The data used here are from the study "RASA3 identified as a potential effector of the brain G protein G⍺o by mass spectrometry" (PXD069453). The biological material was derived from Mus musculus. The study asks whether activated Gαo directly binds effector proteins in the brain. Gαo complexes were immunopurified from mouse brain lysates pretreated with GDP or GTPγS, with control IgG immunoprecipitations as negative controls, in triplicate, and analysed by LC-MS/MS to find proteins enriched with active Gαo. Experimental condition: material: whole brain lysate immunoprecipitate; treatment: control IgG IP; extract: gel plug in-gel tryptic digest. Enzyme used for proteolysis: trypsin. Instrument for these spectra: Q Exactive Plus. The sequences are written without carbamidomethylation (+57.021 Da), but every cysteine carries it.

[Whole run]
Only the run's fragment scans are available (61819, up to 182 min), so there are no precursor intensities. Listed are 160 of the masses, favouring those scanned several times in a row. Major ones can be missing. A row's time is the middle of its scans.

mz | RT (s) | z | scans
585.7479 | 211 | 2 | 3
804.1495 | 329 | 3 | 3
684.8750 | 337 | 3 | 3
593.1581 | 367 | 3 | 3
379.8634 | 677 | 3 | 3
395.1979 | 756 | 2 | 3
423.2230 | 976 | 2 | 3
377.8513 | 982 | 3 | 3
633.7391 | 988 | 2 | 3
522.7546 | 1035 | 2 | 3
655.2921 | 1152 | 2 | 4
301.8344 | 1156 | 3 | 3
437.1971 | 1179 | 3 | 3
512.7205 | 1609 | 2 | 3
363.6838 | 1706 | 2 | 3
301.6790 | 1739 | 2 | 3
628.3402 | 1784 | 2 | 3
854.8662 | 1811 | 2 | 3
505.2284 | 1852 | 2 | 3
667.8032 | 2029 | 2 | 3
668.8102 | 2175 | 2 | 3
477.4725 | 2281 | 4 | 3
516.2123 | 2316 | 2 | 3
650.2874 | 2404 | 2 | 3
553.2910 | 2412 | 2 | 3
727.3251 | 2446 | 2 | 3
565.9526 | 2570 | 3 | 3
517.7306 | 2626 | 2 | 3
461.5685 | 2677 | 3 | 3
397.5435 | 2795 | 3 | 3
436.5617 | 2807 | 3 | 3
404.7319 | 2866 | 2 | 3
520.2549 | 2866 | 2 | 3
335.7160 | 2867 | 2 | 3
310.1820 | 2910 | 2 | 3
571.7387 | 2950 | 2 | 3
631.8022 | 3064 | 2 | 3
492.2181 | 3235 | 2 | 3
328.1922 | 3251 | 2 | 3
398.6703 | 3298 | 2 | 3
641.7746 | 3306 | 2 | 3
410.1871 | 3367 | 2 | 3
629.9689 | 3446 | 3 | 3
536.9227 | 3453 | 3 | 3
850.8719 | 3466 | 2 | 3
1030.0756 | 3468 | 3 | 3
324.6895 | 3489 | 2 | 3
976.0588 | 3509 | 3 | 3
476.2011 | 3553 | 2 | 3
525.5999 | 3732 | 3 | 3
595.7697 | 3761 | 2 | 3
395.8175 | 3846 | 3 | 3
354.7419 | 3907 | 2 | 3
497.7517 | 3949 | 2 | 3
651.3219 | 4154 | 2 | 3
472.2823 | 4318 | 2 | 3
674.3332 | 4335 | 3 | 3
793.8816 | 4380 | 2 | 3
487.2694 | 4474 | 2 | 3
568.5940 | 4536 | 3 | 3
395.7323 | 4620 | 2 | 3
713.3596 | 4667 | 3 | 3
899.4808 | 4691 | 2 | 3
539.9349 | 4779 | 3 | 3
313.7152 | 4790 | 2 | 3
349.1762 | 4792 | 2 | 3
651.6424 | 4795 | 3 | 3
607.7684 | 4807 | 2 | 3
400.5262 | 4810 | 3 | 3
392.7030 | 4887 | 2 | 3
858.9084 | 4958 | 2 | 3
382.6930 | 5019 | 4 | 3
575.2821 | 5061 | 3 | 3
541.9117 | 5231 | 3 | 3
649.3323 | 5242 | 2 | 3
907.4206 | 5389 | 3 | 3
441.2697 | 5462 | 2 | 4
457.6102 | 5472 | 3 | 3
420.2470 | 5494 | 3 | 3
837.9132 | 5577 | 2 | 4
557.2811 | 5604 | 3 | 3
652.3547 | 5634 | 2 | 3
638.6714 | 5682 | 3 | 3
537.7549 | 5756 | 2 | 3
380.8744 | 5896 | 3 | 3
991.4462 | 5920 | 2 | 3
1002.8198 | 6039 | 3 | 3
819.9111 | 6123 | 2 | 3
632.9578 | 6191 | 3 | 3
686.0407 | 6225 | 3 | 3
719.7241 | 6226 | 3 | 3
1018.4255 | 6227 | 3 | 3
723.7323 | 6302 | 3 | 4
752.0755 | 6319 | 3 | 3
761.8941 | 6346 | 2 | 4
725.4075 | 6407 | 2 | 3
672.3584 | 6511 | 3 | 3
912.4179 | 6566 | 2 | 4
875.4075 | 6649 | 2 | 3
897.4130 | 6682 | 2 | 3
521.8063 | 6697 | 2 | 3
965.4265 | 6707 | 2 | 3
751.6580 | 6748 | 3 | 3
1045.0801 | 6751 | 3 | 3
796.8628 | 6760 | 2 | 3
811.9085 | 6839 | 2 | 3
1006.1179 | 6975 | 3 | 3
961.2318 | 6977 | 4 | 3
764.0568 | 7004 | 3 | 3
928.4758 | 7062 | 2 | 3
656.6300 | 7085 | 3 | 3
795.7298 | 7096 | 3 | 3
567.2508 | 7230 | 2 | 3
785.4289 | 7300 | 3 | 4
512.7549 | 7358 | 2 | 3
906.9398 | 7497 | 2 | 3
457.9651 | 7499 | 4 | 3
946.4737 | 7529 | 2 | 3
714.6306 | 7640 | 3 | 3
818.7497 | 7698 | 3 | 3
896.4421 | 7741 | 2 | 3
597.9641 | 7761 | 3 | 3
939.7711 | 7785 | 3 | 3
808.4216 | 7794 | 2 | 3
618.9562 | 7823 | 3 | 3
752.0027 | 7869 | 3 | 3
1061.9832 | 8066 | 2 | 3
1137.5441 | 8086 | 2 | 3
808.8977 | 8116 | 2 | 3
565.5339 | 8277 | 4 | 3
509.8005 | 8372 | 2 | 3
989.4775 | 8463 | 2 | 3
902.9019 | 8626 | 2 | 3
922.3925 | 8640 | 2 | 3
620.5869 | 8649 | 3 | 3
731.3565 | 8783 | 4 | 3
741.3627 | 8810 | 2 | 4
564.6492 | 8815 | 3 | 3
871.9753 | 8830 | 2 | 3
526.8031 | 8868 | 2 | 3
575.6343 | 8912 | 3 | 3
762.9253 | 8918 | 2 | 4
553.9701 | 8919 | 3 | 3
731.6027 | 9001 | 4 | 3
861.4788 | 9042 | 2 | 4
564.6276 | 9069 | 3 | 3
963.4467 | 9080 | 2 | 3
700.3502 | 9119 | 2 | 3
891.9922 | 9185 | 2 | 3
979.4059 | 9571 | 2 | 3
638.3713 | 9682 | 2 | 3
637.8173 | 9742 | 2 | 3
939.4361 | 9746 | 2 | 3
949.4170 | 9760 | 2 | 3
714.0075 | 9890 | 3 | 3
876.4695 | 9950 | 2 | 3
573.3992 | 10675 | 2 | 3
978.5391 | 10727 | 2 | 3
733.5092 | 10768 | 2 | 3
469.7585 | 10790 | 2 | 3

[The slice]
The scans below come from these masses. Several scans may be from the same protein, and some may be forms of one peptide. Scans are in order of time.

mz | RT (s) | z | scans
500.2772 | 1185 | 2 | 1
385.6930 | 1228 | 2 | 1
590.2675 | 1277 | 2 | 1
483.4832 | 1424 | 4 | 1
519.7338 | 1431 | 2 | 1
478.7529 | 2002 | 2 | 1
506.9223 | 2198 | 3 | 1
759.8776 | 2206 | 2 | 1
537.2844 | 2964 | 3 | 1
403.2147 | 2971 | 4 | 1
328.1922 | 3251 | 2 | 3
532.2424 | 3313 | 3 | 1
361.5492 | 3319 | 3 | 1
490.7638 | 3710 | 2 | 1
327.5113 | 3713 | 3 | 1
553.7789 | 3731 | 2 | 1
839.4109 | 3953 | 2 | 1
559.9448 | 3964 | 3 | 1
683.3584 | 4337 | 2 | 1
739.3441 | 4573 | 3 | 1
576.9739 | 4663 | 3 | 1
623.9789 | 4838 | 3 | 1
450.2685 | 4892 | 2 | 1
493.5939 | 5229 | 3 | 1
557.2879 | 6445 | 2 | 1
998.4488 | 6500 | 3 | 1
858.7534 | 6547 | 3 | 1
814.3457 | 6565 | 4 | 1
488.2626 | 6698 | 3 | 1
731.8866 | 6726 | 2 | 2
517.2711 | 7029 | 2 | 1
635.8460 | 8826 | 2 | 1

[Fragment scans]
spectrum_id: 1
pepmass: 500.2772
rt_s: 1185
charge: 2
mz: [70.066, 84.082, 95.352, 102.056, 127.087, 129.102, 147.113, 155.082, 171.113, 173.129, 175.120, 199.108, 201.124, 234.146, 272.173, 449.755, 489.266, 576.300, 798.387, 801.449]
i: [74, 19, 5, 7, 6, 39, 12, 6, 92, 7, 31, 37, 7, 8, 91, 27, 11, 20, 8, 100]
Candidates, best first: {"TPPKSPSASK": "99%"}
Peak identities:
| m/z | ion |
|---|---|
| 70.066 | P immonium |
| 84.082 | K-NH3 immonium |
| 129.102 | y_1-H2O |
| 147.113 | y_1 |
| 171.113 | a_2 |
| 199.108 | b_2 |
| 234.146 | y_2 |
| 449.755 | y_9²⁺ |
| 489.266 | y_5 |
| 576.300 | y_6 |
| 801.449 | y_8 |

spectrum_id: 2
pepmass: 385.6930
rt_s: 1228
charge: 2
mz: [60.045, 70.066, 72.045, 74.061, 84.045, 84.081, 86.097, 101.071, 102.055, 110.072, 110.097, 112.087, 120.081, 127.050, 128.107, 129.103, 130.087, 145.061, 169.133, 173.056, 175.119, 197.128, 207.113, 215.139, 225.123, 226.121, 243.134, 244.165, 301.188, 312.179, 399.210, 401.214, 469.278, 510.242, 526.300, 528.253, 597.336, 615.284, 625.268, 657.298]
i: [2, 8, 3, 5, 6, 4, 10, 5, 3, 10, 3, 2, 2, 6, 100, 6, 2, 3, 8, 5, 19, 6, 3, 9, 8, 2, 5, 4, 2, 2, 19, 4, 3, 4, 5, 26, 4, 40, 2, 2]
Candidates, best first: no reliable match

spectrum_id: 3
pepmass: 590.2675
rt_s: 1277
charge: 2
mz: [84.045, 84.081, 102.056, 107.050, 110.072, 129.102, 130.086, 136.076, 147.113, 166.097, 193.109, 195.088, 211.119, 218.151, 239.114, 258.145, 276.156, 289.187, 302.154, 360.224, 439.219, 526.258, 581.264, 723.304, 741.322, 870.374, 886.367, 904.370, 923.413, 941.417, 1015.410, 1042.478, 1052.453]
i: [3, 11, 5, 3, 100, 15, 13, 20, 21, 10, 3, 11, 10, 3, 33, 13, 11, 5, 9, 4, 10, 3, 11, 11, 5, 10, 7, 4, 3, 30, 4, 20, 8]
Candidates, best first: {"HTAGGTSEYEK": "99%"}
Peak identities:
| m/z | ion |
|---|---|
| 84.045 | E-H2O immonium |
| 84.081 | K-NH3 immonium |
| 102.056 | E immonium |
| 110.072 | H immonium |
| 129.102 | y_1-H2O |
| 130.086 | y_1-NH3 |
| 136.076 | Y immonium |
| 147.113 | y_1 |
| 211.119 | a_2 |
| 239.114 | b_2 |
| 258.145 | y_2-H2O |
| 276.156 | y_2 |
| 439.219 | y_3 |
| 581.264 | p-H2O²⁺ |
| 723.304 | b_8-H2O |
| 741.322 | b_8 |
| 870.374 | y_8 |
| 886.367 | b_9-H2O |
| 904.370 | b_9 |
| 923.413 | y_9-H2O |
| 941.417 | y_9 |
| 1015.410 | b_10-H2O |
| 1042.478 | y_10 |

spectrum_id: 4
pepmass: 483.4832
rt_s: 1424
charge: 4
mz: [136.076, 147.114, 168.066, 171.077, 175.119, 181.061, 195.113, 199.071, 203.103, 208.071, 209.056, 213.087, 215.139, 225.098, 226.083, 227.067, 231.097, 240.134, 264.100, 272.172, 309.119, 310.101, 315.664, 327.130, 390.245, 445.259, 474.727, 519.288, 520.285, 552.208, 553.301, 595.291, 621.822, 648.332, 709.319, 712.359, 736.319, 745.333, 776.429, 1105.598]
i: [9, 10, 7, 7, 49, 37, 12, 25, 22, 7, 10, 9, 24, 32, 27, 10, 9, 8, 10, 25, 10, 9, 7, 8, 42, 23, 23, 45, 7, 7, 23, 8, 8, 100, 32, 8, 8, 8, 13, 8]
Candidates, best first: {"ENTEQSHSEIKEESKR": "99%"}
Peak identities:
| m/z | ion |
|---|---|
| 175.119 | y_1 |
| 203.103 | TE-CO internal |
| 213.087 | TE-H2O internal |
| 225.098 | SH internal |
| 226.083 | b_2-H2O |
| 227.067 | b_2-NH3 |
| 231.097 | TE internal |
| 315.664 | y_5-H2O²⁺ |
| 327.130 | b_3-H2O |
| 390.245 | y_3 |
| 445.259 | y_7²⁺ |
| 519.288 | y_4 |
| 553.301 | y_9²⁺ |
| 621.822 | y_10²⁺ |
| 648.332 | y_5 |
| 776.429 | y_6 |
| 1105.598 | y_9 |

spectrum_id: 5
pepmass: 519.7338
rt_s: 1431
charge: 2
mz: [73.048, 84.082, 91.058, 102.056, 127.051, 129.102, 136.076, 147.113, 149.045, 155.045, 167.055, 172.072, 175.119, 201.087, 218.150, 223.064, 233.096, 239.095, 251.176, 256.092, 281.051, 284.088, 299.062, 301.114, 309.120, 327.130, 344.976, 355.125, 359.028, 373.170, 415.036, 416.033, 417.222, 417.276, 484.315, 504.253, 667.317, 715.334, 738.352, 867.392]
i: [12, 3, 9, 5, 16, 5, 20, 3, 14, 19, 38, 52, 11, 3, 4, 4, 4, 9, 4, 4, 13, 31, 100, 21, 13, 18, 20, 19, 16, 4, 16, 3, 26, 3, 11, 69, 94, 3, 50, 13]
Candidates, best first: {"GNEAYSGNAR": "99%"}
Peak identities:
| m/z | ion |
|---|---|
| 102.056 | E immonium |
| 136.076 | Y immonium |
| 155.045 | b_2-NH3 |
| 172.072 | b_2 |
| 175.119 | y_1 |
| 201.087 | EA internal |
| 284.088 | b_3-NH3 |
| 301.114 | b_3 |
| 355.125 | b_4-NH3 |
| 417.222 | y_4 |
| 504.253 | y_5 |
| 667.317 | y_6 |
| 738.352 | y_7 |
| 867.392 | y_8 |

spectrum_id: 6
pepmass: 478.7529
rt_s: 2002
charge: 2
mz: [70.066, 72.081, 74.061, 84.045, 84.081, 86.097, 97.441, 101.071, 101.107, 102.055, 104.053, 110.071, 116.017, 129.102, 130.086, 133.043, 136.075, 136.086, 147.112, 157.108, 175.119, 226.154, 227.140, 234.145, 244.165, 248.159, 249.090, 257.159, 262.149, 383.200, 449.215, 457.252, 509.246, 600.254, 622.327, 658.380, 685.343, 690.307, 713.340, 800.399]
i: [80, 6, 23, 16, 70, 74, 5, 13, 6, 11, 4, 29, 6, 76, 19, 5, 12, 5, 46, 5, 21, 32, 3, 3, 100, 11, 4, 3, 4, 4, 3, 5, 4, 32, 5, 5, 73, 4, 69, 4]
Candidates, best first: {"RPEGCLPK": "99%"}
Peak identities:
| m/z | ion |
|---|---|
| 70.066 | P immonium |
| 84.045 | E-H2O immonium |
| 84.081 | K-NH3 immonium |
| 86.097 | L/I immonium |
| 101.107 | K immonium |
| 102.055 | E immonium |
| 129.102 | y_1-H2O |
| 130.086 | y_1-NH3 |
| 133.043 | C(cam) immonium |
| 147.112 | y_1 |
| 226.154 | y_2-H2O |
| 227.140 | y_2-NH3 |
| 244.165 | y_2 |
| 383.200 | b_3 |
| 600.254 | b_5 |
| 685.343 | a_6 |
| 713.340 | b_6 |
| 800.399 | y_7 |

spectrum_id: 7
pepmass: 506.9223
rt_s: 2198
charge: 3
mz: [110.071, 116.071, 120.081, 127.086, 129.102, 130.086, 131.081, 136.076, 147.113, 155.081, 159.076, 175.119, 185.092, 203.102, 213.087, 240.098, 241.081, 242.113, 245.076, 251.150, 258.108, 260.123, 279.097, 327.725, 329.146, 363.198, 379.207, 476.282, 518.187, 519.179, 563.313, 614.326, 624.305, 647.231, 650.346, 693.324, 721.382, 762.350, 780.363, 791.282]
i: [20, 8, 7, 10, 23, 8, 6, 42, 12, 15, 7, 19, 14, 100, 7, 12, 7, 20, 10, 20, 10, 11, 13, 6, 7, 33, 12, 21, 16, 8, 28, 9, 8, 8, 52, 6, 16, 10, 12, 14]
Candidates, best first: {"LHQSASSSASSLSTR": "99%"}
Peak identities:
| m/z | ion |
|---|---|
| 110.071 | H immonium |
| 175.119 | y_1 |
| 251.150 | b_2 |
| 363.198 | y_3 |
| 379.207 | b_3 |
| 476.282 | y_4 |
| 563.313 | y_5 |
| 624.305 | b_6 |
| 650.346 | y_6 |
| 693.324 | b_7-H2O |
| 721.382 | y_7 |
| 780.363 | b_8-H2O |

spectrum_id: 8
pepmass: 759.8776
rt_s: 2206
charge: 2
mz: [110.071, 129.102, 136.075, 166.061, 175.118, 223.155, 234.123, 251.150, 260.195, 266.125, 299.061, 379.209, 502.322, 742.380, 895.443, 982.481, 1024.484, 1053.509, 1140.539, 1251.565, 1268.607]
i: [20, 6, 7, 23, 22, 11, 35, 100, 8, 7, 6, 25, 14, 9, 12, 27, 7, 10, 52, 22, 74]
The same neutral mass as scan 7, in a different charge state and at about the same time. Recurring here: scan 7's b_2, b_3 and y_1.
Candidates, best first: {"LHQSASSSASSLSTR": "90%"}
Peak identities:
| m/z | ion |
|---|---|
| 110.071 | H immonium |
| 175.118 | y_1 |
| 223.155 | a_2 |
| 251.150 | b_2 |
| 266.125 | HQ internal |
| 379.209 | b_3 |
| 895.443 | y_9 |
| 982.481 | y_10 |
| 1053.509 | y_11 |
| 1140.539 | y_12 |
| 1251.565 | y_13-NH3 |
| 1268.607 | y_13 |

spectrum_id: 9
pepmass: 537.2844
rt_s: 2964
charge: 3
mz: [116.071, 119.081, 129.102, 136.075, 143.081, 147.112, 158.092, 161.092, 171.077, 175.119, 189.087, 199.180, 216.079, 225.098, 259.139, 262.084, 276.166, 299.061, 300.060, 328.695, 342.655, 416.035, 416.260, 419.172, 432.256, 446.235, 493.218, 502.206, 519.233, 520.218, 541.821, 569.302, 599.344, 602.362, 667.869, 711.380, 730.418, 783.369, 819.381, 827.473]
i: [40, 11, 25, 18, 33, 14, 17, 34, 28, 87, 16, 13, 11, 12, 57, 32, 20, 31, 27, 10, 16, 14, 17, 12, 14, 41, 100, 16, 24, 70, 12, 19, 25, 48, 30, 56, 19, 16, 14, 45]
Candidates, best first: {"STSHDRVPQSVQIR": "99%"}
Peak identities:
| m/z | ion |
|---|---|
| 158.092 | y_1-NH3 |
| 161.092 | a_2 |
| 171.077 | b_2-H2O |
| 175.119 | y_1 |
| 189.087 | b_2 |
| 225.098 | SH internal |
| 342.655 | b_6²⁺ |
| 416.260 | y_3 |
| 541.821 | y_9²⁺ |
| 599.344 | y_10²⁺ |
| 602.362 | y_5 |
| 667.869 | y_11²⁺ |
| 711.380 | y_12²⁺ |
| 730.418 | y_6 |
| 783.369 | b_7 |
| 827.473 | y_7 |

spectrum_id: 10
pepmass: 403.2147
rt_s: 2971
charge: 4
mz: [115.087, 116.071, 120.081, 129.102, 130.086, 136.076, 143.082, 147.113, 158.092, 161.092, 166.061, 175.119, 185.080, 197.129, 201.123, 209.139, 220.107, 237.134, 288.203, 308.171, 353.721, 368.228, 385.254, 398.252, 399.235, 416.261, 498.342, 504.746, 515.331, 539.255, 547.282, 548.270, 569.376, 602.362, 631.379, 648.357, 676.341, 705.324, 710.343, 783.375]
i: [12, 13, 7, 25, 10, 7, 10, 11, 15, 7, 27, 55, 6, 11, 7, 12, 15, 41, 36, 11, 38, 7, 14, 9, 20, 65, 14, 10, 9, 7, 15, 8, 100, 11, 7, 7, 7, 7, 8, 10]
Same neutral mass as scan 9, in a different charge state and at about the same time. Recurring here: that scan's b_7, y_1, y_3 and y_5.
Candidates, best first: {"STSHDRVPQSVQIR": "90%"}
Peak identities:
| m/z | ion |
|---|---|
| 158.092 | y_1-NH3 |
| 161.092 | a_2 |
| 175.119 | y_1 |
| 288.203 | y_2 |
| 398.252 | y_3-H2O |
| 399.235 | y_3-NH3 |
| 416.261 | y_3 |
| 504.746 | b_9²⁺ |
| 515.331 | y_4 |
| 539.255 | b_10-H2O²⁺ |
| 602.362 | y_5 |
| 783.375 | b_7 |

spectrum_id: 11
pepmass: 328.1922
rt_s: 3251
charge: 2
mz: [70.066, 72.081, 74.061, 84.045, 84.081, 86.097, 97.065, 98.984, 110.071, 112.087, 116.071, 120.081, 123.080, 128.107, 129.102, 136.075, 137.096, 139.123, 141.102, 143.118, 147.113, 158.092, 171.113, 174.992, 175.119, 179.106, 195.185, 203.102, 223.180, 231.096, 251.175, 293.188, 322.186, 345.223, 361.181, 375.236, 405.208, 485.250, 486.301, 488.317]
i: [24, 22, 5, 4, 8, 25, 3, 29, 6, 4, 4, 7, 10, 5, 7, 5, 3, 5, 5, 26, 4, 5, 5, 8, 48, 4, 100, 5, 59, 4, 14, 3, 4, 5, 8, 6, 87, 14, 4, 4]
Candidates, best first: not identified

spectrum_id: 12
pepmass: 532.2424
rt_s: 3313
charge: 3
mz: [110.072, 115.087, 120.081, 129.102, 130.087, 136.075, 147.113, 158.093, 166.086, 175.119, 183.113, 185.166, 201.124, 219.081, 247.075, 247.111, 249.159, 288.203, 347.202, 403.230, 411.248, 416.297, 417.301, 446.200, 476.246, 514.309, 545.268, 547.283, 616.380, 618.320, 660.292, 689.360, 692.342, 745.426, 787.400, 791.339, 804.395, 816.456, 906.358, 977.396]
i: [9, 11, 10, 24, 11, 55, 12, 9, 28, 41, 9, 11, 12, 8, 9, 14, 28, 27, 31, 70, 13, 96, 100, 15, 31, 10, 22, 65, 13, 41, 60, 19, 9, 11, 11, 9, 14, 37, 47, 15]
Candidates, best first: {"SRSDVDMDAAAEATR": "99%"}
Peak identities:
| m/z | ion |
|---|---|
| 158.093 | y_1-NH3 |
| 175.119 | y_1 |
| 347.202 | y_3 |
| 446.200 | b_4 |
| 476.246 | y_4 |
| 545.268 | b_5 |
| 547.283 | y_5 |
| 618.320 | y_6 |
| 660.292 | b_6 |
| 689.360 | y_7 |
| 791.339 | b_7 |
| 804.395 | y_8 |
| 906.358 | b_8 |
| 977.396 | b_9 |

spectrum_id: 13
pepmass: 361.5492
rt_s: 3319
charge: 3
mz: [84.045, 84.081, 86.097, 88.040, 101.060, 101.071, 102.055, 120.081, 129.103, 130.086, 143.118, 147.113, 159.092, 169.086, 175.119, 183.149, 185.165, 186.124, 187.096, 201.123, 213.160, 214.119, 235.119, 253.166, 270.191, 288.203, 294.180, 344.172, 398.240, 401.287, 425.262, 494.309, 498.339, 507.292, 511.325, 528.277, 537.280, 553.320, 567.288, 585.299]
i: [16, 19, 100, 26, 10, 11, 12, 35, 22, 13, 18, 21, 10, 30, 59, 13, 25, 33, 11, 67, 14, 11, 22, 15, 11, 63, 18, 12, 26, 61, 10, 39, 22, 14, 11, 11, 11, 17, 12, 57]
Candidates, best first: {"LREEGPIIR": "99%"}
Peak identities:
| m/z | ion |
|---|---|
| 84.045 | E-H2O immonium |
| 86.097 | L/I immonium |
| 102.055 | E immonium |
| 175.119 | y_1 |
| 253.166 | b_2-NH3 |
| 270.191 | b_2 |
| 288.203 | y_2 |
| 401.287 | y_3 |
| 498.339 | y_4 |
| 528.277 | b_4 |
| 567.288 | b_5-H2O |
| 585.299 | b_5 |

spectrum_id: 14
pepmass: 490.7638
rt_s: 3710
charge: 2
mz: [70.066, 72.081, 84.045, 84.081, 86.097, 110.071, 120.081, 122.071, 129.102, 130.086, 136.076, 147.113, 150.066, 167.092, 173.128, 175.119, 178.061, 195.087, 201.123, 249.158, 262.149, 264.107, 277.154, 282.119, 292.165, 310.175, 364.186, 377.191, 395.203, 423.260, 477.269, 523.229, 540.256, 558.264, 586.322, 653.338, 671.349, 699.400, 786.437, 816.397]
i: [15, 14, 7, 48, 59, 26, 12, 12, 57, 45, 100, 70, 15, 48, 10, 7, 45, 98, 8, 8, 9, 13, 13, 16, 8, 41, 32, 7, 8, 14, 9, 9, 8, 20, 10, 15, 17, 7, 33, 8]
Candidates, best first: {"GHSLYLYK": "99%"}
Peak identities:
| m/z | ion |
|---|---|
| 84.081 | K-NH3 immonium |
| 86.097 | L/I immonium |
| 110.071 | H immonium |
| 129.102 | y_1-H2O |
| 130.086 | y_1-NH3 |
| 136.076 | Y immonium |
| 147.113 | y_1 |
| 167.092 | a_2 |
| 173.128 | SL-CO internal |
| 195.087 | b_2 |
| 201.123 | SL internal |
| 249.158 | LY-CO internal |
| 264.107 | b_3-H2O |
| 277.154 | LY internal |
| 282.119 | b_3 |
| 292.165 | y_2-H2O |
| 310.175 | y_2 |
| 364.186 | SLY internal |
| 377.191 | b_4-H2O |
| 395.203 | b_4 |
| 423.260 | y_3 |
| 477.269 | SLYL internal |
| 540.256 | b_5-H2O |
| 558.264 | b_5 |
| 586.322 | y_4 |
| 653.338 | b_6-H2O |
| 671.349 | b_6 |
| 699.400 | y_5 |
| 786.437 | y_6 |
| 816.397 | b_7-H2O |

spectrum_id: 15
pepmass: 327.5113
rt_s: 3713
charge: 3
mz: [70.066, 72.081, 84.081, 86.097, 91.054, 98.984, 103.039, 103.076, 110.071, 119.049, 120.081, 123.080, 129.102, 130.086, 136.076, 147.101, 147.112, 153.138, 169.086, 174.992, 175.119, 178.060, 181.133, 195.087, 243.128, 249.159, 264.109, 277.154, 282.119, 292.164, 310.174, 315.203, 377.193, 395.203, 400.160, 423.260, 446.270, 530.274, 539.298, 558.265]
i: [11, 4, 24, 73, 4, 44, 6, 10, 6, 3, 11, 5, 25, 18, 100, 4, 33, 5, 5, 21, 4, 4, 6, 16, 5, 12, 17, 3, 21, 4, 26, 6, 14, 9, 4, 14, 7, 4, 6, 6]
Same neutral mass as scan 14, in a different charge state and at about the same time. Recurring here: that scan's b_2, b_3, b_4, b_5, y_1, y_2 and y_3.
Candidates, best first: {"GHSLYLYK": "99%"}
Peak identities:
| m/z | ion |
|---|---|
| 84.081 | K-NH3 immonium |
| 86.097 | L/I immonium |
| 110.071 | H immonium |
| 129.102 | y_1-H2O |
| 130.086 | y_1-NH3 |
| 136.076 | Y immonium |
| 147.112 | y_1 |
| 195.087 | b_2 |
| 249.159 | LY-CO internal |
| 264.109 | b_3-H2O |
| 277.154 | LY internal |
| 282.119 | b_3 |
| 292.164 | y_2-H2O |
| 310.174 | y_2 |
| 377.193 | b_4-H2O |
| 395.203 | b_4 |
| 423.260 | y_3 |
| 530.274 | a_5 |
| 558.265 | b_5 |

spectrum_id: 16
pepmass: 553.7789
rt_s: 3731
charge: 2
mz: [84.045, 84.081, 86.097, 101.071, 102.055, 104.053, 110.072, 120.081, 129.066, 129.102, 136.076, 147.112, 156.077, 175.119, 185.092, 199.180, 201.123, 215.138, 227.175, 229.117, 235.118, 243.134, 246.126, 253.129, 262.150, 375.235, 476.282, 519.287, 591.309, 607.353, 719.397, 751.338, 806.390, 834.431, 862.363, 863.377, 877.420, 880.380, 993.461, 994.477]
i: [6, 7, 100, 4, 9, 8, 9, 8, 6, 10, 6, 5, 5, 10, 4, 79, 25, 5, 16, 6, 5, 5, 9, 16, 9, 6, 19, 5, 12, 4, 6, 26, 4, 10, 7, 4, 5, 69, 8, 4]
Candidates, best first: {"LIECDTLSR": "99%"}
Peak identities:
| m/z | ion |
|---|---|
| 84.045 | E-H2O immonium |
| 86.097 | L/I immonium |
| 102.055 | E immonium |
| 175.119 | y_1 |
| 199.180 | a_2 |
| 201.123 | LS internal |
| 215.138 | TL internal |
| 227.175 | b_2 |
| 243.134 | IE internal |
| 262.150 | y_2 |
| 375.235 | y_3 |
| 476.282 | y_4 |
| 591.309 | y_5 |
| 751.338 | y_6 |
| 862.363 | y_7-H2O |
| 880.380 | y_7 |
| 993.461 | y_8 |

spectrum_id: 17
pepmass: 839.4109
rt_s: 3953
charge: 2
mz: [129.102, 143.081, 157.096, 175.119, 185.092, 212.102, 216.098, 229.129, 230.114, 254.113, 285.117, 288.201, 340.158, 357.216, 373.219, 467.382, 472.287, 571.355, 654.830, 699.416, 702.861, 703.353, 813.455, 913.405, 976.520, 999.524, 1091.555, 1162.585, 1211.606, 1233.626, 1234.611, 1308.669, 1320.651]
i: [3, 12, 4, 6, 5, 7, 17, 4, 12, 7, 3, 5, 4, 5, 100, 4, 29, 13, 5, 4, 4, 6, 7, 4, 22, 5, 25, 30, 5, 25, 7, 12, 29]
Candidates, best first: {"AASQSAADYNQVVPTR": "99%"}
Peak identities:
| m/z | ion |
|---|---|
| 143.081 | b_2 |
| 175.119 | y_1 |
| 212.102 | b_3-H2O |
| 216.098 | SQ internal |
| 230.114 | b_3 |
| 340.158 | b_4-H2O |
| 373.219 | y_3 |
| 472.287 | y_4 |
| 571.355 | y_5 |
| 699.416 | y_6 |
| 813.455 | y_7 |
| 976.520 | y_8 |
| 1091.555 | y_9 |
| 1162.585 | y_10 |
| 1233.626 | y_11 |
| 1320.651 | y_12 |

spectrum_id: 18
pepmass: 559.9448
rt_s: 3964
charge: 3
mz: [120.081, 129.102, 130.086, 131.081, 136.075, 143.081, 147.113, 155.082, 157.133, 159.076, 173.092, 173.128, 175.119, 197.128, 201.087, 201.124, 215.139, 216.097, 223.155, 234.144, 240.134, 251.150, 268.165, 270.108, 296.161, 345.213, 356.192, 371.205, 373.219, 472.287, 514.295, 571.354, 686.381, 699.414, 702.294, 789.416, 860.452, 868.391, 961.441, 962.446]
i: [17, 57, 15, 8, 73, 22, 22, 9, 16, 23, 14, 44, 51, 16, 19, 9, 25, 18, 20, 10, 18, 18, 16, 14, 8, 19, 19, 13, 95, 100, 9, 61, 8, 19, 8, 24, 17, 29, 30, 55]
The same neutral mass as scan 17, at another charge and at about the same time. The peaks in common include scan 17's b_2, y_1, y_3, y_4, y_5 and y_6.
Candidates, best first: {"AASQSAADYNQVVPTR": "90%"}
Peak identities:
| m/z | ion |
|---|---|
| 131.081 | AS-CO internal |
| 136.075 | Y immonium |
| 143.081 | b_2 |
| 159.076 | AS internal |
| 175.119 | y_1 |
| 197.128 | VP internal |
| 216.097 | SQ internal |
| 356.192 | y_3-NH3 |
| 373.219 | y_3 |
| 472.287 | y_4 |
| 571.354 | y_5 |
| 699.414 | y_6 |

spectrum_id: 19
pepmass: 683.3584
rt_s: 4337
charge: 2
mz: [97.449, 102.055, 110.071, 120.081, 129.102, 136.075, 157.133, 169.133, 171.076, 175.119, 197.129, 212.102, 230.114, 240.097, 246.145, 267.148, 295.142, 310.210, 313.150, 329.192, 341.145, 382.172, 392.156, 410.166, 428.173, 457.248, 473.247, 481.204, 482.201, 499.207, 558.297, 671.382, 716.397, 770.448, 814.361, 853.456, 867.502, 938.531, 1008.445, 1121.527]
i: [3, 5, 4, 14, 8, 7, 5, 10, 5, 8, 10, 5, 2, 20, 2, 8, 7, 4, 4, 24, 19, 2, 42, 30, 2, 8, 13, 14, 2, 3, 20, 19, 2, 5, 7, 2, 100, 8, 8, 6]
Candidates, best first: {"(-17.03)-QQTSAPVLTQPGR": "99%"}
Peak identities:
| m/z | ion |
|---|---|
| 169.133 | PV-CO internal |
| 175.119 | y_1 |
| 197.129 | PV internal |
| 212.102 | a_2 |
| 230.114 | QT internal |
| 240.097 | b_2 |
| 310.210 | PVL internal |
| 313.150 | a_3 |
| 329.192 | y_3 |
| 341.145 | b_3 |
| 410.166 | b_4-H2O |
| 428.173 | b_4 |
| 457.248 | y_4 |
| 481.204 | b_5-H2O |
| 499.207 | b_5 |
| 558.297 | y_5 |
| 671.382 | y_6 |
| 770.448 | y_7 |
| 867.502 | y_8 |
| 938.531 | y_9 |

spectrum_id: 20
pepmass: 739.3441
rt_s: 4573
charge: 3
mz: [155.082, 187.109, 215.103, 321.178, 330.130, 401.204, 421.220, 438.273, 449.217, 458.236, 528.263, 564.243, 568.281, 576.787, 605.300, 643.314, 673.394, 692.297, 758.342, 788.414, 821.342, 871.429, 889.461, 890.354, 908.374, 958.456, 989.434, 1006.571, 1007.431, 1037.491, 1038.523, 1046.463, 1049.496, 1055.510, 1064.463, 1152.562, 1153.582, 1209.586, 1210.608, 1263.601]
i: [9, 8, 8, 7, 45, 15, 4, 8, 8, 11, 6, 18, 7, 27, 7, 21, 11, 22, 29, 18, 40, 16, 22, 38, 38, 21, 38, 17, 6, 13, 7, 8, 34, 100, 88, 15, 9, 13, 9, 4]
Candidates, best first: {"(-17.03)-QLSHDQESVGPPSLDGQHSSK": "99%"}
Peak identities:
| m/z | ion |
|---|---|
| 155.082 | GP internal |
| 187.109 | SV internal |
| 321.178 | y_3 |
| 421.220 | a_4 |
| 449.217 | b_4 |
| 458.236 | y_4 |
| 528.263 | y_10²⁺ |
| 564.243 | b_5 |
| 568.281 | y_5-H2O |
| 576.787 | y_11²⁺ |
| 605.300 | y_12²⁺ |
| 643.314 | y_6 |
| 692.297 | b_6 |
| 758.342 | y_7 |
| 821.342 | b_7 |
| 871.429 | y_8 |
| 890.354 | b_8-H2O |
| 908.374 | b_8 |
| 958.456 | y_9 |
| 989.434 | b_9-H2O |
| 1007.431 | b_9 |
| 1037.491 | y_10-H2O |
| 1046.463 | b_10-H2O |
| 1055.510 | y_10 |
| 1064.463 | b_10 |
| 1152.562 | y_11 |
| 1209.586 | y_12 |

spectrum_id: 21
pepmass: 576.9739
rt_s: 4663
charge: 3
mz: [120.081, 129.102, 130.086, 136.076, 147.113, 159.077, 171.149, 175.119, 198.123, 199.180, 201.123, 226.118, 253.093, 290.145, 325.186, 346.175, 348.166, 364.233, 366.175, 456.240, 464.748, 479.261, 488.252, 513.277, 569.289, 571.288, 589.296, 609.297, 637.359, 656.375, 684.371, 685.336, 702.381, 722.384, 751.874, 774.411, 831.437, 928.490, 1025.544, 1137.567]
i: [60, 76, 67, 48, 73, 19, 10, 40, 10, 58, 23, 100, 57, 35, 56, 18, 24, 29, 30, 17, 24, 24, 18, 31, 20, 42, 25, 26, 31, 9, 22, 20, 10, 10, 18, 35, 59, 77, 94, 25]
Candidates, best first: {"LIHDLPEHHFETLK": "99%"}
Peak identities:
| m/z | ion |
|---|---|
| 120.081 | F immonium |
| 129.102 | y_1-H2O |
| 130.086 | y_1-NH3 |
| 147.113 | y_1 |
| 199.180 | a_2 |
| 364.233 | b_3 |
| 366.175 | IHD internal |
| 456.240 | y_7²⁺ |
| 479.261 | b_4 |
| 569.289 | y_9²⁺ |
| 571.288 | p-NH3³⁺ |
| 637.359 | y_5 |
| 751.874 | y_12²⁺ |
| 774.411 | y_6 |
| 1137.567 | y_9 |

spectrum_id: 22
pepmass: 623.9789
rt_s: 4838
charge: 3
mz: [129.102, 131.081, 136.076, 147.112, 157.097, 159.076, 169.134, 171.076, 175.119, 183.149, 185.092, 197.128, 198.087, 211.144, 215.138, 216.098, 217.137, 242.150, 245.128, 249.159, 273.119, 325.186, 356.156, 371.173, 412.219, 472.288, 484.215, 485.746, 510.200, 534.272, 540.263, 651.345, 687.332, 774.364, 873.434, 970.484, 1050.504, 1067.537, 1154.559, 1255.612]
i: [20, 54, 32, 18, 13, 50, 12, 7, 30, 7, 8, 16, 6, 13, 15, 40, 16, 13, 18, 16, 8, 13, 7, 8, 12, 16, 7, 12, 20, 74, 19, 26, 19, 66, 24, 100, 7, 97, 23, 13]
Candidates, best first: {"SASQGALTSPPVSFNNHR": "99%"}
Peak identities:
| m/z | ion |
|---|---|
| 131.081 | a_2 |
| 157.097 | SP-CO internal |
| 159.076 | b_2 |
| 169.134 | PV-CO internal |
| 175.119 | y_1 |
| 185.092 | SP internal |
| 197.128 | PV internal |
| 198.087 | SQ-H2O internal |
| 215.138 | LT internal |
| 216.098 | SQ internal |
| 242.150 | GAL internal |
| 273.119 | SQG internal |
| 356.156 | b_4-H2O |
| 484.215 | b_6-H2O |
| 485.746 | y_8²⁺ |
| 534.272 | y_9²⁺ |
| 540.263 | y_4 |
| 687.332 | y_5 |
| 774.364 | y_6 |
| 873.434 | y_7 |
| 970.484 | y_8 |
| 1050.504 | y_9-NH3 |
| 1067.537 | y_9 |
| 1154.559 | y_10 |
| 1255.612 | y_11 |

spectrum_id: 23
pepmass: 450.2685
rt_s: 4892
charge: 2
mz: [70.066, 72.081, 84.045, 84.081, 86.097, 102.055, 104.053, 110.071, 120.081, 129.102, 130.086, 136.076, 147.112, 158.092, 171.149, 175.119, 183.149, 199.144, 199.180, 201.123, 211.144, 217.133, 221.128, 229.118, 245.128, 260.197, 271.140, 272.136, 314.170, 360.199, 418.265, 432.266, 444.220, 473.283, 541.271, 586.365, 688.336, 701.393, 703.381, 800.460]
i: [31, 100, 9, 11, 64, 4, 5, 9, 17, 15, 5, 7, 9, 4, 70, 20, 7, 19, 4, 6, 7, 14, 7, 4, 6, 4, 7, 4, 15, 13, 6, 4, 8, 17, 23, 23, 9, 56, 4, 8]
Candidates, best first: {"VVDLLANR": "99%"}
Peak identities:
| m/z | ion |
|---|---|
| 72.081 | V immonium |
| 86.097 | L/I immonium |
| 158.092 | y_1-NH3 |
| 171.149 | a_2 |
| 175.119 | y_1 |
| 199.144 | b_2 |
| 201.123 | DL-CO internal |
| 229.118 | DL internal |
| 272.136 | y_2-NH3 |
| 314.170 | b_3 |
| 360.199 | y_3 |
| 473.283 | y_4 |
| 586.365 | y_5 |
| 701.393 | y_6 |
| 800.460 | y_7 |

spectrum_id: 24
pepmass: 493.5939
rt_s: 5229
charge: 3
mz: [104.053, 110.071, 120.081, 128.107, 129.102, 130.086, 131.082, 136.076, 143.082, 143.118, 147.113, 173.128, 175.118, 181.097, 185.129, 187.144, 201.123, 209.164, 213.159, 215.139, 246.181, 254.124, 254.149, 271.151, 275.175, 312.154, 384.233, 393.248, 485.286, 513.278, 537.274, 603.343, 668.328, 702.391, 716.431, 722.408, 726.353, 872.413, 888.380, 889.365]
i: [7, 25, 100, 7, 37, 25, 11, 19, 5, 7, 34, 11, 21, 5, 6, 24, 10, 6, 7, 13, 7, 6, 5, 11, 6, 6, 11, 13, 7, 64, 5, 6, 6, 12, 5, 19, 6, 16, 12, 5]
Candidates, best first: {"NRLEPM(+15.99)DTIFVK": "99%"}
Peak identities:
| m/z | ion |
|---|---|
| 104.053 | M immonium |
| 120.081 | F immonium |
| 129.102 | y_1-H2O |
| 130.086 | y_1-NH3 |
| 147.113 | y_1 |
| 187.144 | TI-CO internal |
| 215.139 | TI internal |
| 246.181 | y_2 |
| 254.124 | b_2-NH3 |
| 271.151 | b_2 |
| 384.233 | b_3 |
| 393.248 | y_3 |
| 485.286 | a_4 |
| 513.278 | b_4 |
| 722.408 | y_6 |

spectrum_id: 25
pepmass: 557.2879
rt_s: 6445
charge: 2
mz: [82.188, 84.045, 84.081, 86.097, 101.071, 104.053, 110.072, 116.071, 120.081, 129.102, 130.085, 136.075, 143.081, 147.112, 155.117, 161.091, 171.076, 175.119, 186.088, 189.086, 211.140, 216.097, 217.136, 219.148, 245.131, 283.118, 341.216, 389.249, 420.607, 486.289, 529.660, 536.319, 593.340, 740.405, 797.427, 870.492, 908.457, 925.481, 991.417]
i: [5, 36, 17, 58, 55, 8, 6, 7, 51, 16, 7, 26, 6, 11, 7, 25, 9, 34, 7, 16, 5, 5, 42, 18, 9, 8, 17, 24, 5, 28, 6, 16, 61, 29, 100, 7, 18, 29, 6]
Candidates, best first: {"TSQGFGFTLR": "99%"}
Peak identities:
| m/z | ion |
|---|---|
| 84.045 | Q-NH3 immonium |
| 86.097 | L/I immonium |
| 101.071 | Q immonium |
| 120.081 | F immonium |
| 161.091 | a_2 |
| 171.076 | b_2-H2O |
| 175.119 | y_1 |
| 186.088 | QG internal |
| 189.086 | b_2 |
| 216.097 | SQ internal |
| 389.249 | y_3 |
| 536.319 | y_4 |
| 593.340 | y_5 |
| 740.405 | y_6 |
| 797.427 | y_7 |
| 908.457 | y_8-NH3 |
| 925.481 | y_8 |

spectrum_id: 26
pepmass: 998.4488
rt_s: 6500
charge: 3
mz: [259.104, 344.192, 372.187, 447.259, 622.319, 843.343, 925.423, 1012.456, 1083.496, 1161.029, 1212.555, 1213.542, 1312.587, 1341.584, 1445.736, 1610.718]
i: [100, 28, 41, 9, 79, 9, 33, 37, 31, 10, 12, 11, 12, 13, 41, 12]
Candidates, best first: {"NSGIWDSPELDRNPAEEASSSEPAGSYK": "90%"}
Peak identities:
| m/z | ion |
|---|---|
| 259.104 | b_3 |
| 344.192 | a_4 |
| 372.187 | b_4 |
| 622.319 | y_6 |
| 925.423 | y_9 |
| 1012.456 | y_10 |
| 1083.496 | y_11 |
| 1161.029 | y_22²⁺ |
| 1341.584 | y_13 |

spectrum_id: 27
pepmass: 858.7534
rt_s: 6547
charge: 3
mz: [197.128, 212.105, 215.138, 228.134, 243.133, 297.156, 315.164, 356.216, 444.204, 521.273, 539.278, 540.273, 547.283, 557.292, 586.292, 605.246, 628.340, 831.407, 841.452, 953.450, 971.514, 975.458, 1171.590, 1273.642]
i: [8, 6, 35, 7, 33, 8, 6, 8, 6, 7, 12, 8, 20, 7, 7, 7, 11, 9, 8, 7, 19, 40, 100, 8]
Candidates, best first: {"ELLNSLGGESSGGTTPVGSFHTEAAR": "90%"}
Peak identities:
| m/z | ion |
|---|---|
| 197.128 | PV internal |
| 215.138 | a_2 |
| 228.134 | LN internal |
| 243.133 | b_2 |
| 297.156 | LNS-H2O internal |
| 315.164 | LNS internal |
| 356.216 | b_3 |
| 539.278 | b_5-H2O |
| 547.283 | y_5 |
| 557.292 | b_5 |
| 586.292 | y_11²⁺ |
| 831.407 | y_7 |
| 975.458 | y_9 |
| 1171.590 | y_11 |

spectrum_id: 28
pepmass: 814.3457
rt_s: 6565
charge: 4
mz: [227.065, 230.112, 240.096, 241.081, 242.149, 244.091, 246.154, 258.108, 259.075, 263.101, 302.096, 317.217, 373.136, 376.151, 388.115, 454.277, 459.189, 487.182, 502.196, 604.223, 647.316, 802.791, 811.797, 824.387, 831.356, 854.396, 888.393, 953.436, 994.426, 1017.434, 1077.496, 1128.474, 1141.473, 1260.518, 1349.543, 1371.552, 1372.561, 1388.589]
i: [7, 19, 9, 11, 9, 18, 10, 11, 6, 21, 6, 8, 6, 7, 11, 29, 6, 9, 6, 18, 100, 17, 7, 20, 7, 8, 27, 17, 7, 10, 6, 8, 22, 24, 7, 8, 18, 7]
Candidates, best first: {"QEFDTMEDHAGDYTLLQDQEGDM(+15.99)DHGLK": "90%"}
Peak identities:
| m/z | ion |
|---|---|
| 230.112 | a_2 |
| 240.096 | b_2-H2O |
| 241.081 | b_2-NH3 |
| 244.091 | AGD internal |
| 258.108 | b_2 |
| 302.096 | EGD internal |
| 317.217 | y_3 |
| 373.136 | DQE internal |
| 454.277 | y_4 |
| 502.196 | b_4-H2O |
| 604.223 | b_5-NH3 |
| 811.797 | b_14-H2O²⁺ |
| 824.387 | y_8-CH4SO |
| 831.356 | y_7 |
| 888.393 | y_8 |
| 953.436 | y_9-CH4SO |
| 1017.434 | y_9 |
| 1128.474 | y_10-NH3 |
| 1260.518 | y_11 |
| 1371.552 | y_12-NH3 |
| 1388.589 | y_12 |

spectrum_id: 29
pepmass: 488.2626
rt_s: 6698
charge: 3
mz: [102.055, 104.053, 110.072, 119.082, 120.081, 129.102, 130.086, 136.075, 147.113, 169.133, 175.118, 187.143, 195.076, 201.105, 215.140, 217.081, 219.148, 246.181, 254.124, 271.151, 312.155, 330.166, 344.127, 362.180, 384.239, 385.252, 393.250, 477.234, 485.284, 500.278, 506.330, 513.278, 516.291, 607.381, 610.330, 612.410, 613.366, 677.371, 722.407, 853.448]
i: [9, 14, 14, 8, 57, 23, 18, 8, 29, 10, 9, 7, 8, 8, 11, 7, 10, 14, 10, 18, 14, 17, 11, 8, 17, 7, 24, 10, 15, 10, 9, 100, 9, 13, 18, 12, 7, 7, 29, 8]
Against scan 24, the neutral mass is about 15.99 Da lighter. The peaks in common include scan 24's b_2, b_3, b_4, y_1, y_2, y_3 and y_6.
Candidates, best first: {"NRLEPMDTIFVK": "99%"}
Peak identities:
| m/z | ion |
|---|---|
| 102.055 | E immonium |
| 104.053 | M immonium |
| 120.081 | F immonium |
| 129.102 | y_1-H2O |
| 130.086 | y_1-NH3 |
| 147.113 | y_1 |
| 187.143 | TI-CO internal |
| 215.140 | TI internal |
| 217.081 | DT internal |
| 246.181 | y_2 |
| 254.124 | b_2-NH3 |
| 271.151 | b_2 |
| 312.155 | DTI-H2O internal |
| 330.166 | DTI internal |
| 344.127 | PMD internal |
| 362.180 | b_6-H2O²⁺ |
| 384.239 | b_3 |
| 393.250 | y_3 |
| 477.234 | DTIF internal |
| 485.284 | a_4 |
| 506.330 | y_4 |
| 513.278 | b_4 |
| 607.381 | y_5 |
| 610.330 | b_5 |
| 722.407 | y_6 |
| 853.448 | y_7 |

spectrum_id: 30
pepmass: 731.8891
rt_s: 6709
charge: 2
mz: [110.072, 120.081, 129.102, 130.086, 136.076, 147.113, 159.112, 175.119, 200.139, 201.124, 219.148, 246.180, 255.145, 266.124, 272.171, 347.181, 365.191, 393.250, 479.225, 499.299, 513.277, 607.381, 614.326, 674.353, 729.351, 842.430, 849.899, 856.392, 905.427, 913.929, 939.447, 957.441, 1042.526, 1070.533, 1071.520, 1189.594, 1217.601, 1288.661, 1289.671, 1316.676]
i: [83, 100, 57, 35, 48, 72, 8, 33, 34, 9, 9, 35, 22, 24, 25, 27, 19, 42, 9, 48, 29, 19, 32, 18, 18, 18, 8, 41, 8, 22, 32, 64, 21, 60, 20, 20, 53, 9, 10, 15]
Same neutral mass as scan 29, at another charge and at about the same time. The peaks in common include scan 29's b_4, y_1, y_2, y_3 and y_5.
Candidates, best first: {"NRLEPMDTIFVK": "95%"}
Peak identities:
| m/z | ion |
|---|---|
| 120.081 | F immonium |
| 129.102 | y_1-H2O |
| 130.086 | y_1-NH3 |
| 147.113 | y_1 |
| 246.180 | y_2 |
| 393.250 | y_3 |
| 479.225 | b_8²⁺ |
| 513.277 | b_4 |
| 607.381 | y_5 |
| 856.392 | b_7 |
| 939.447 | b_8-H2O |
| 957.441 | b_8 |
| 1070.533 | b_9 |
| 1189.594 | a_10 |
| 1217.601 | b_10 |
| 1316.676 | b_11 |

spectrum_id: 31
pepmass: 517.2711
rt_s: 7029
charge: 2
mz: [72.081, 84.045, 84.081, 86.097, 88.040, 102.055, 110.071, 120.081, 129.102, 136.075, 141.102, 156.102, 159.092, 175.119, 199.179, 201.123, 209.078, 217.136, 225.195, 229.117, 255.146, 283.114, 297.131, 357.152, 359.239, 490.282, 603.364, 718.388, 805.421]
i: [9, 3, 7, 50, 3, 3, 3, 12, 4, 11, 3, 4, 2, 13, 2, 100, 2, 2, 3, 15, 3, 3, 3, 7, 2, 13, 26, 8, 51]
Candidates, best first: {"DISDLMLAR": "99%"}
Peak identities:
| m/z | ion |
|---|---|
| 86.097 | L/I immonium |
| 88.040 | a_1 |
| 175.119 | y_1 |
| 201.123 | a_2 |
| 229.117 | b_2 |
| 359.239 | y_3 |
| 490.282 | y_4 |
| 603.364 | y_5 |
| 718.388 | y_6 |
| 805.421 | y_7 |

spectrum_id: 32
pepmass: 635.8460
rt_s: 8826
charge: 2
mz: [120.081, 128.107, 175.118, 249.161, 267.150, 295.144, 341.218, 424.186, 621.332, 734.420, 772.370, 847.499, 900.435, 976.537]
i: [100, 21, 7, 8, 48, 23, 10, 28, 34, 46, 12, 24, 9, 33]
Candidates, best first: {"FFEILSPVYR": "99%"}
Peak identities:
| m/z | ion |
|---|---|
| 120.081 | F immonium |
| 175.118 | y_1 |
| 267.150 | a_2 |
| 295.144 | b_2 |
| 424.186 | b_3 |
| 621.332 | y_5 |
| 734.420 | y_6 |
| 847.499 | y_7 |
| 976.537 | y_8 |

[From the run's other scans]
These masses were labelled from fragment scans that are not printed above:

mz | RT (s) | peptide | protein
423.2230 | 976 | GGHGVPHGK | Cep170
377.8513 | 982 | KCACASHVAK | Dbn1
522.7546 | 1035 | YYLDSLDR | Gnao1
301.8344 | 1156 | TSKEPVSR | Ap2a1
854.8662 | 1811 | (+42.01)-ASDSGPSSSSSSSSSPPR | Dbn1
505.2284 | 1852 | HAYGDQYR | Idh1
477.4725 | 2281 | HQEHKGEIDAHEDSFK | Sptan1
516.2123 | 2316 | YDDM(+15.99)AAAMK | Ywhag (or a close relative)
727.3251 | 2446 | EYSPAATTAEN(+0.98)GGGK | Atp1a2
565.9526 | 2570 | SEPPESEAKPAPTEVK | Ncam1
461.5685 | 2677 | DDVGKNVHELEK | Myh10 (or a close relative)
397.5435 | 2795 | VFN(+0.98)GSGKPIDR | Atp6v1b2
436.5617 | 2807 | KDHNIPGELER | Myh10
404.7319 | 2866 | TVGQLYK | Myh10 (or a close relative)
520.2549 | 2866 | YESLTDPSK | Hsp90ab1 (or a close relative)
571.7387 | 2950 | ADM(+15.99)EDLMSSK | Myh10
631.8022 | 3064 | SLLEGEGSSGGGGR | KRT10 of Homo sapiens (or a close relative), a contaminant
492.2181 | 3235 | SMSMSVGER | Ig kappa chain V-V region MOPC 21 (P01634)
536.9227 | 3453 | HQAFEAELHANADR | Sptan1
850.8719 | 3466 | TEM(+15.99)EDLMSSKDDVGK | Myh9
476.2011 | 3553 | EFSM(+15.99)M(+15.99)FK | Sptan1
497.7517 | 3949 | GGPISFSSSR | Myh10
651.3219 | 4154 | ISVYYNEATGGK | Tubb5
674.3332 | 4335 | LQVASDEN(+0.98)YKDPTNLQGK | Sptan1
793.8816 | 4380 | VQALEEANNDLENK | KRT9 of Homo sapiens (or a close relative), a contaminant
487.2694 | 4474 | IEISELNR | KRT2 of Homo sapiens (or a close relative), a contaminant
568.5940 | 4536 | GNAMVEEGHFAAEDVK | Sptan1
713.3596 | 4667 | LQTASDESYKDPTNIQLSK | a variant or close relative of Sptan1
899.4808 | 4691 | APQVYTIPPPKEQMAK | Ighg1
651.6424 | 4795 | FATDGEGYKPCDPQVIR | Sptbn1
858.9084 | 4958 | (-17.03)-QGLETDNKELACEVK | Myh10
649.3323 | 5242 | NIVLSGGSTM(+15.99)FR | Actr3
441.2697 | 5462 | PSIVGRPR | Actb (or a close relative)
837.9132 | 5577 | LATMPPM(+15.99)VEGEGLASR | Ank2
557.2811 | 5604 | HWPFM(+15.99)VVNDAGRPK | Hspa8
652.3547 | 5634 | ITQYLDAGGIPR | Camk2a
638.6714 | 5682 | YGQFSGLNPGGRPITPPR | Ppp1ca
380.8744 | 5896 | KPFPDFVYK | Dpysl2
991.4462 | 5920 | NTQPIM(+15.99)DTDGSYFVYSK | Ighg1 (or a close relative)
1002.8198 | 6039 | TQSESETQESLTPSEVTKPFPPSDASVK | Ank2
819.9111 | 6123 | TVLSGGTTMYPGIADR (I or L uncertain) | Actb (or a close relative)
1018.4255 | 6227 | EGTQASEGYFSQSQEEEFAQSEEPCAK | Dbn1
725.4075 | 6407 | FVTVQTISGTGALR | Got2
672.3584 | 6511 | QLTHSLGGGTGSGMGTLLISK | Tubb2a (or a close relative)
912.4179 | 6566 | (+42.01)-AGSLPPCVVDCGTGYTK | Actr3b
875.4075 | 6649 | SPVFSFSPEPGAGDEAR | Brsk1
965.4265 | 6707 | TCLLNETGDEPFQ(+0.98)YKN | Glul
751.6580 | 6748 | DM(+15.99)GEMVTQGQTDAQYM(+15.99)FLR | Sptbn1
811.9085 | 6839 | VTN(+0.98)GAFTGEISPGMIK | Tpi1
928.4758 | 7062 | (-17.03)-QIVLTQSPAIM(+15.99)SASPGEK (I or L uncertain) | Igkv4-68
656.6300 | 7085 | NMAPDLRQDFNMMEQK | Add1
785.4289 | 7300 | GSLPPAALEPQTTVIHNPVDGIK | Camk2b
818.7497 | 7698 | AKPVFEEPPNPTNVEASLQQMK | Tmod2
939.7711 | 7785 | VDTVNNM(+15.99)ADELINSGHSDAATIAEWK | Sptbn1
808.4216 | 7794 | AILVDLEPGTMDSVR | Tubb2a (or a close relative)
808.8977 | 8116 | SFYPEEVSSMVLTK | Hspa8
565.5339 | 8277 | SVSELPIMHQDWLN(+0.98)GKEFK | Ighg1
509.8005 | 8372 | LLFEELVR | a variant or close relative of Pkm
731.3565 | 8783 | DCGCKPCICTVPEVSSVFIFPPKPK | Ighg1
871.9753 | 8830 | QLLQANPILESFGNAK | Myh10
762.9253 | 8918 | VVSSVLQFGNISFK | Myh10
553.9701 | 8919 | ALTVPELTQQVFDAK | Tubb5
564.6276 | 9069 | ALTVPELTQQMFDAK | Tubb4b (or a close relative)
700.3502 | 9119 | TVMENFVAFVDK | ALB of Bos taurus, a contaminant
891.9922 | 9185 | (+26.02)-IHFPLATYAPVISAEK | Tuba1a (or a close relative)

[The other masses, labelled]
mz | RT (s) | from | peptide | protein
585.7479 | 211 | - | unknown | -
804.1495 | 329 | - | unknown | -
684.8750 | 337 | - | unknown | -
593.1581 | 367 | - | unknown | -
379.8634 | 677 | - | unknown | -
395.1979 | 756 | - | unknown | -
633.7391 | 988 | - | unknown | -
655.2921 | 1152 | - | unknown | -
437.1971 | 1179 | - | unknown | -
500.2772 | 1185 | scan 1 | TPPKSPSASK | Mapt
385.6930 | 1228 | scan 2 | unknown | -
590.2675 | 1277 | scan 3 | HTAGGTSEYEK | Arhgef11
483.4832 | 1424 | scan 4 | ENTEQSHSEIKEESKR | Arhgap21
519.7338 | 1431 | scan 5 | GNEAYSGNAR | Arhgap21
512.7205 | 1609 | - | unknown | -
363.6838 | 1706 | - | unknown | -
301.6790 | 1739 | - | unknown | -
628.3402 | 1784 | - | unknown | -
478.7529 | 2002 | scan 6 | RPEGCLPK | Agap3
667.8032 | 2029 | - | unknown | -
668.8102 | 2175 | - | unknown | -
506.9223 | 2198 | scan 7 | LHQSASSSASSLSTR | Arhgef11
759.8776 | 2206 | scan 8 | LHQSASSSASSLSTR | Arhgef11
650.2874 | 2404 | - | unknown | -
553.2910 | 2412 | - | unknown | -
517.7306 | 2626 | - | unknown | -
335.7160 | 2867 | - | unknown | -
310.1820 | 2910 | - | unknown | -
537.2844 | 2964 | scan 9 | STSHDRVPQSVQIR | Arhgap21
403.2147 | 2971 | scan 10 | STSHDRVPQSVQIR | Arhgap21
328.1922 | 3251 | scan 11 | unknown | -
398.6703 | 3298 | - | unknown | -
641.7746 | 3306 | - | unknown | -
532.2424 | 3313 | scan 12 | SRSDVDMDAAAEATR | Arhgef11
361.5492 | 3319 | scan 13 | LREEGPIIR | Arhgef11
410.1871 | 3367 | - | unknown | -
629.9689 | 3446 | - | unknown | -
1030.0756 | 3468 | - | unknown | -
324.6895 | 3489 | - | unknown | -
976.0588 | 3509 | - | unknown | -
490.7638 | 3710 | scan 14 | GHSLYLYK | Arhgap21
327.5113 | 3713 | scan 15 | GHSLYLYK | Arhgap21
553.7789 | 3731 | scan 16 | LIECDTLSR | Arhgap21
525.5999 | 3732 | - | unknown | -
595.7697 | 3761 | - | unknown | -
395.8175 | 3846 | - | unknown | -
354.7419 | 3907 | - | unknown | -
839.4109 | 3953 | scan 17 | AASQSAADYNQVVPTR | Arhgap21
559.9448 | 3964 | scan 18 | AASQSAADYNQVVPTR | Arhgap21
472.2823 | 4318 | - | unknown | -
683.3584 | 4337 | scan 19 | (-17.03)-QQTSAPVLTQPGR | Arhgap21
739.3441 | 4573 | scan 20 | (-17.03)-QLSHDQESVGPPSLDGQHSSK | Arhgap21
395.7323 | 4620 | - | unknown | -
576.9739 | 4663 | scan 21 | LIHDLPEHHFETLK | Arhgap21
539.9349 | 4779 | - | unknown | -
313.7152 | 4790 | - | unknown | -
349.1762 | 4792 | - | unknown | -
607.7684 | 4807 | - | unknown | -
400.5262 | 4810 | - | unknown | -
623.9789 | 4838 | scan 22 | SASQGALTSPPVSFNNHR | Arhgap21
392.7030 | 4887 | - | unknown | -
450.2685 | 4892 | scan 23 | VVDLLANR | Arhgap21
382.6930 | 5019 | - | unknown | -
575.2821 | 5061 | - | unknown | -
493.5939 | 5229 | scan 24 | NRLEPM(+15.99)DTIFVK | Arhgap21
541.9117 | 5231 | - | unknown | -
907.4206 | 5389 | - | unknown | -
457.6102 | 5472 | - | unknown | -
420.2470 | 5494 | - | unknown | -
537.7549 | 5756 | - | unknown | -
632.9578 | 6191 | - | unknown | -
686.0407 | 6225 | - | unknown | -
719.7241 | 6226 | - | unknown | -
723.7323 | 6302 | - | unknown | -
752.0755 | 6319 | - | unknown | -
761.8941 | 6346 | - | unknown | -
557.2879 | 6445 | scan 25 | TSQGFGFTLR | Arhgap21
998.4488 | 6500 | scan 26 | NSGIWDSPELDRNPAEEASSSEPAGSYK | Arhgef11
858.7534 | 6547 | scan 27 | ELLNSLGGESSGGTTPVGSFHTEAAR | Arhgef11
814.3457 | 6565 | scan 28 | QEFDTMEDHAGDYTLLQDQEGDM(+15.99)DHGLK | Mapt
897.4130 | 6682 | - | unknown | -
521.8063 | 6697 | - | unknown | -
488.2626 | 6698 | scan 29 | NRLEPMDTIFVK | Arhgap21
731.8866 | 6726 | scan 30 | NRLEPMDTIFVK | Arhgap21
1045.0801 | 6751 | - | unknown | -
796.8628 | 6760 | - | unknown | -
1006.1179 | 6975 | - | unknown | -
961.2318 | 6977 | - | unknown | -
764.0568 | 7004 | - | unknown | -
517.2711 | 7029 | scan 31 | DISDLMLAR | Arhgef11
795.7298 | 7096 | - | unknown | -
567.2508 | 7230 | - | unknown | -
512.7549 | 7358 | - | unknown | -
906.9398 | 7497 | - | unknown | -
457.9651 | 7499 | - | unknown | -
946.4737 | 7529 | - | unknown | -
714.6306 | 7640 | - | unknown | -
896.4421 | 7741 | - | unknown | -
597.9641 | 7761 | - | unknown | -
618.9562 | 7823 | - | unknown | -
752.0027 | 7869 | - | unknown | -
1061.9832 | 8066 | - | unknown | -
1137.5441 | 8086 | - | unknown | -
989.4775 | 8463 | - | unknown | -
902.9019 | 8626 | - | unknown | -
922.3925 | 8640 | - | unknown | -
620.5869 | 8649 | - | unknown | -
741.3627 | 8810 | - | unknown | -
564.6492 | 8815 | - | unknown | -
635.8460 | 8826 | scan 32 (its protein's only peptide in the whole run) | FFEILSPVYR | Ptk2 (rests on one peptide)
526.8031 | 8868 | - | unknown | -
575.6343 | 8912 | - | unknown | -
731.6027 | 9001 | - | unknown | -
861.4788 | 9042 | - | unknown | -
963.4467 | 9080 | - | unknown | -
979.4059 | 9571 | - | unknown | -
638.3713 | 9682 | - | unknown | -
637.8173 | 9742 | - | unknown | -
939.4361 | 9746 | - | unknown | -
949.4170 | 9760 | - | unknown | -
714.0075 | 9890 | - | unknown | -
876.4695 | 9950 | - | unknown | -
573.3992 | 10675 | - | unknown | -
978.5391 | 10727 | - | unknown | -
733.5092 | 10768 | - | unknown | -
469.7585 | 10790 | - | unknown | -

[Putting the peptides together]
- Scans 1 and 28: 2 peptides of Microtubule-associated protein tau (Mapt, P10637). These scans cover residues 6-33 and 523-532 of its 733 residues.
- Scans 3, 7, 8, 12, 13, 26, 27 and 31: 7 peptides of Rho guanine nucleotide exchange factor 11 (Arhgef11, Q68FM7). These scans cover residues 663-692, 829-846, 925-935, 1320-1347 and 1478-1503 of its 1552 residues.
- Scans 4, 5, 9, 10, 14, 15, 16, 17, 18, 19, 20, 21, 22, 23, 24, 25, 29 and 30: 13 peptides of Rho GTPase-activating protein 21 (Arhgap21, Q6DFV3). These scans cover residues 62-71, 100-111, 181-190, 226-238, 277-284, 412-427, 436-449, 470-487, 849-869, 961-968, 1256-1269, 1439-1454 and 1684-1692 of its 1945 residues.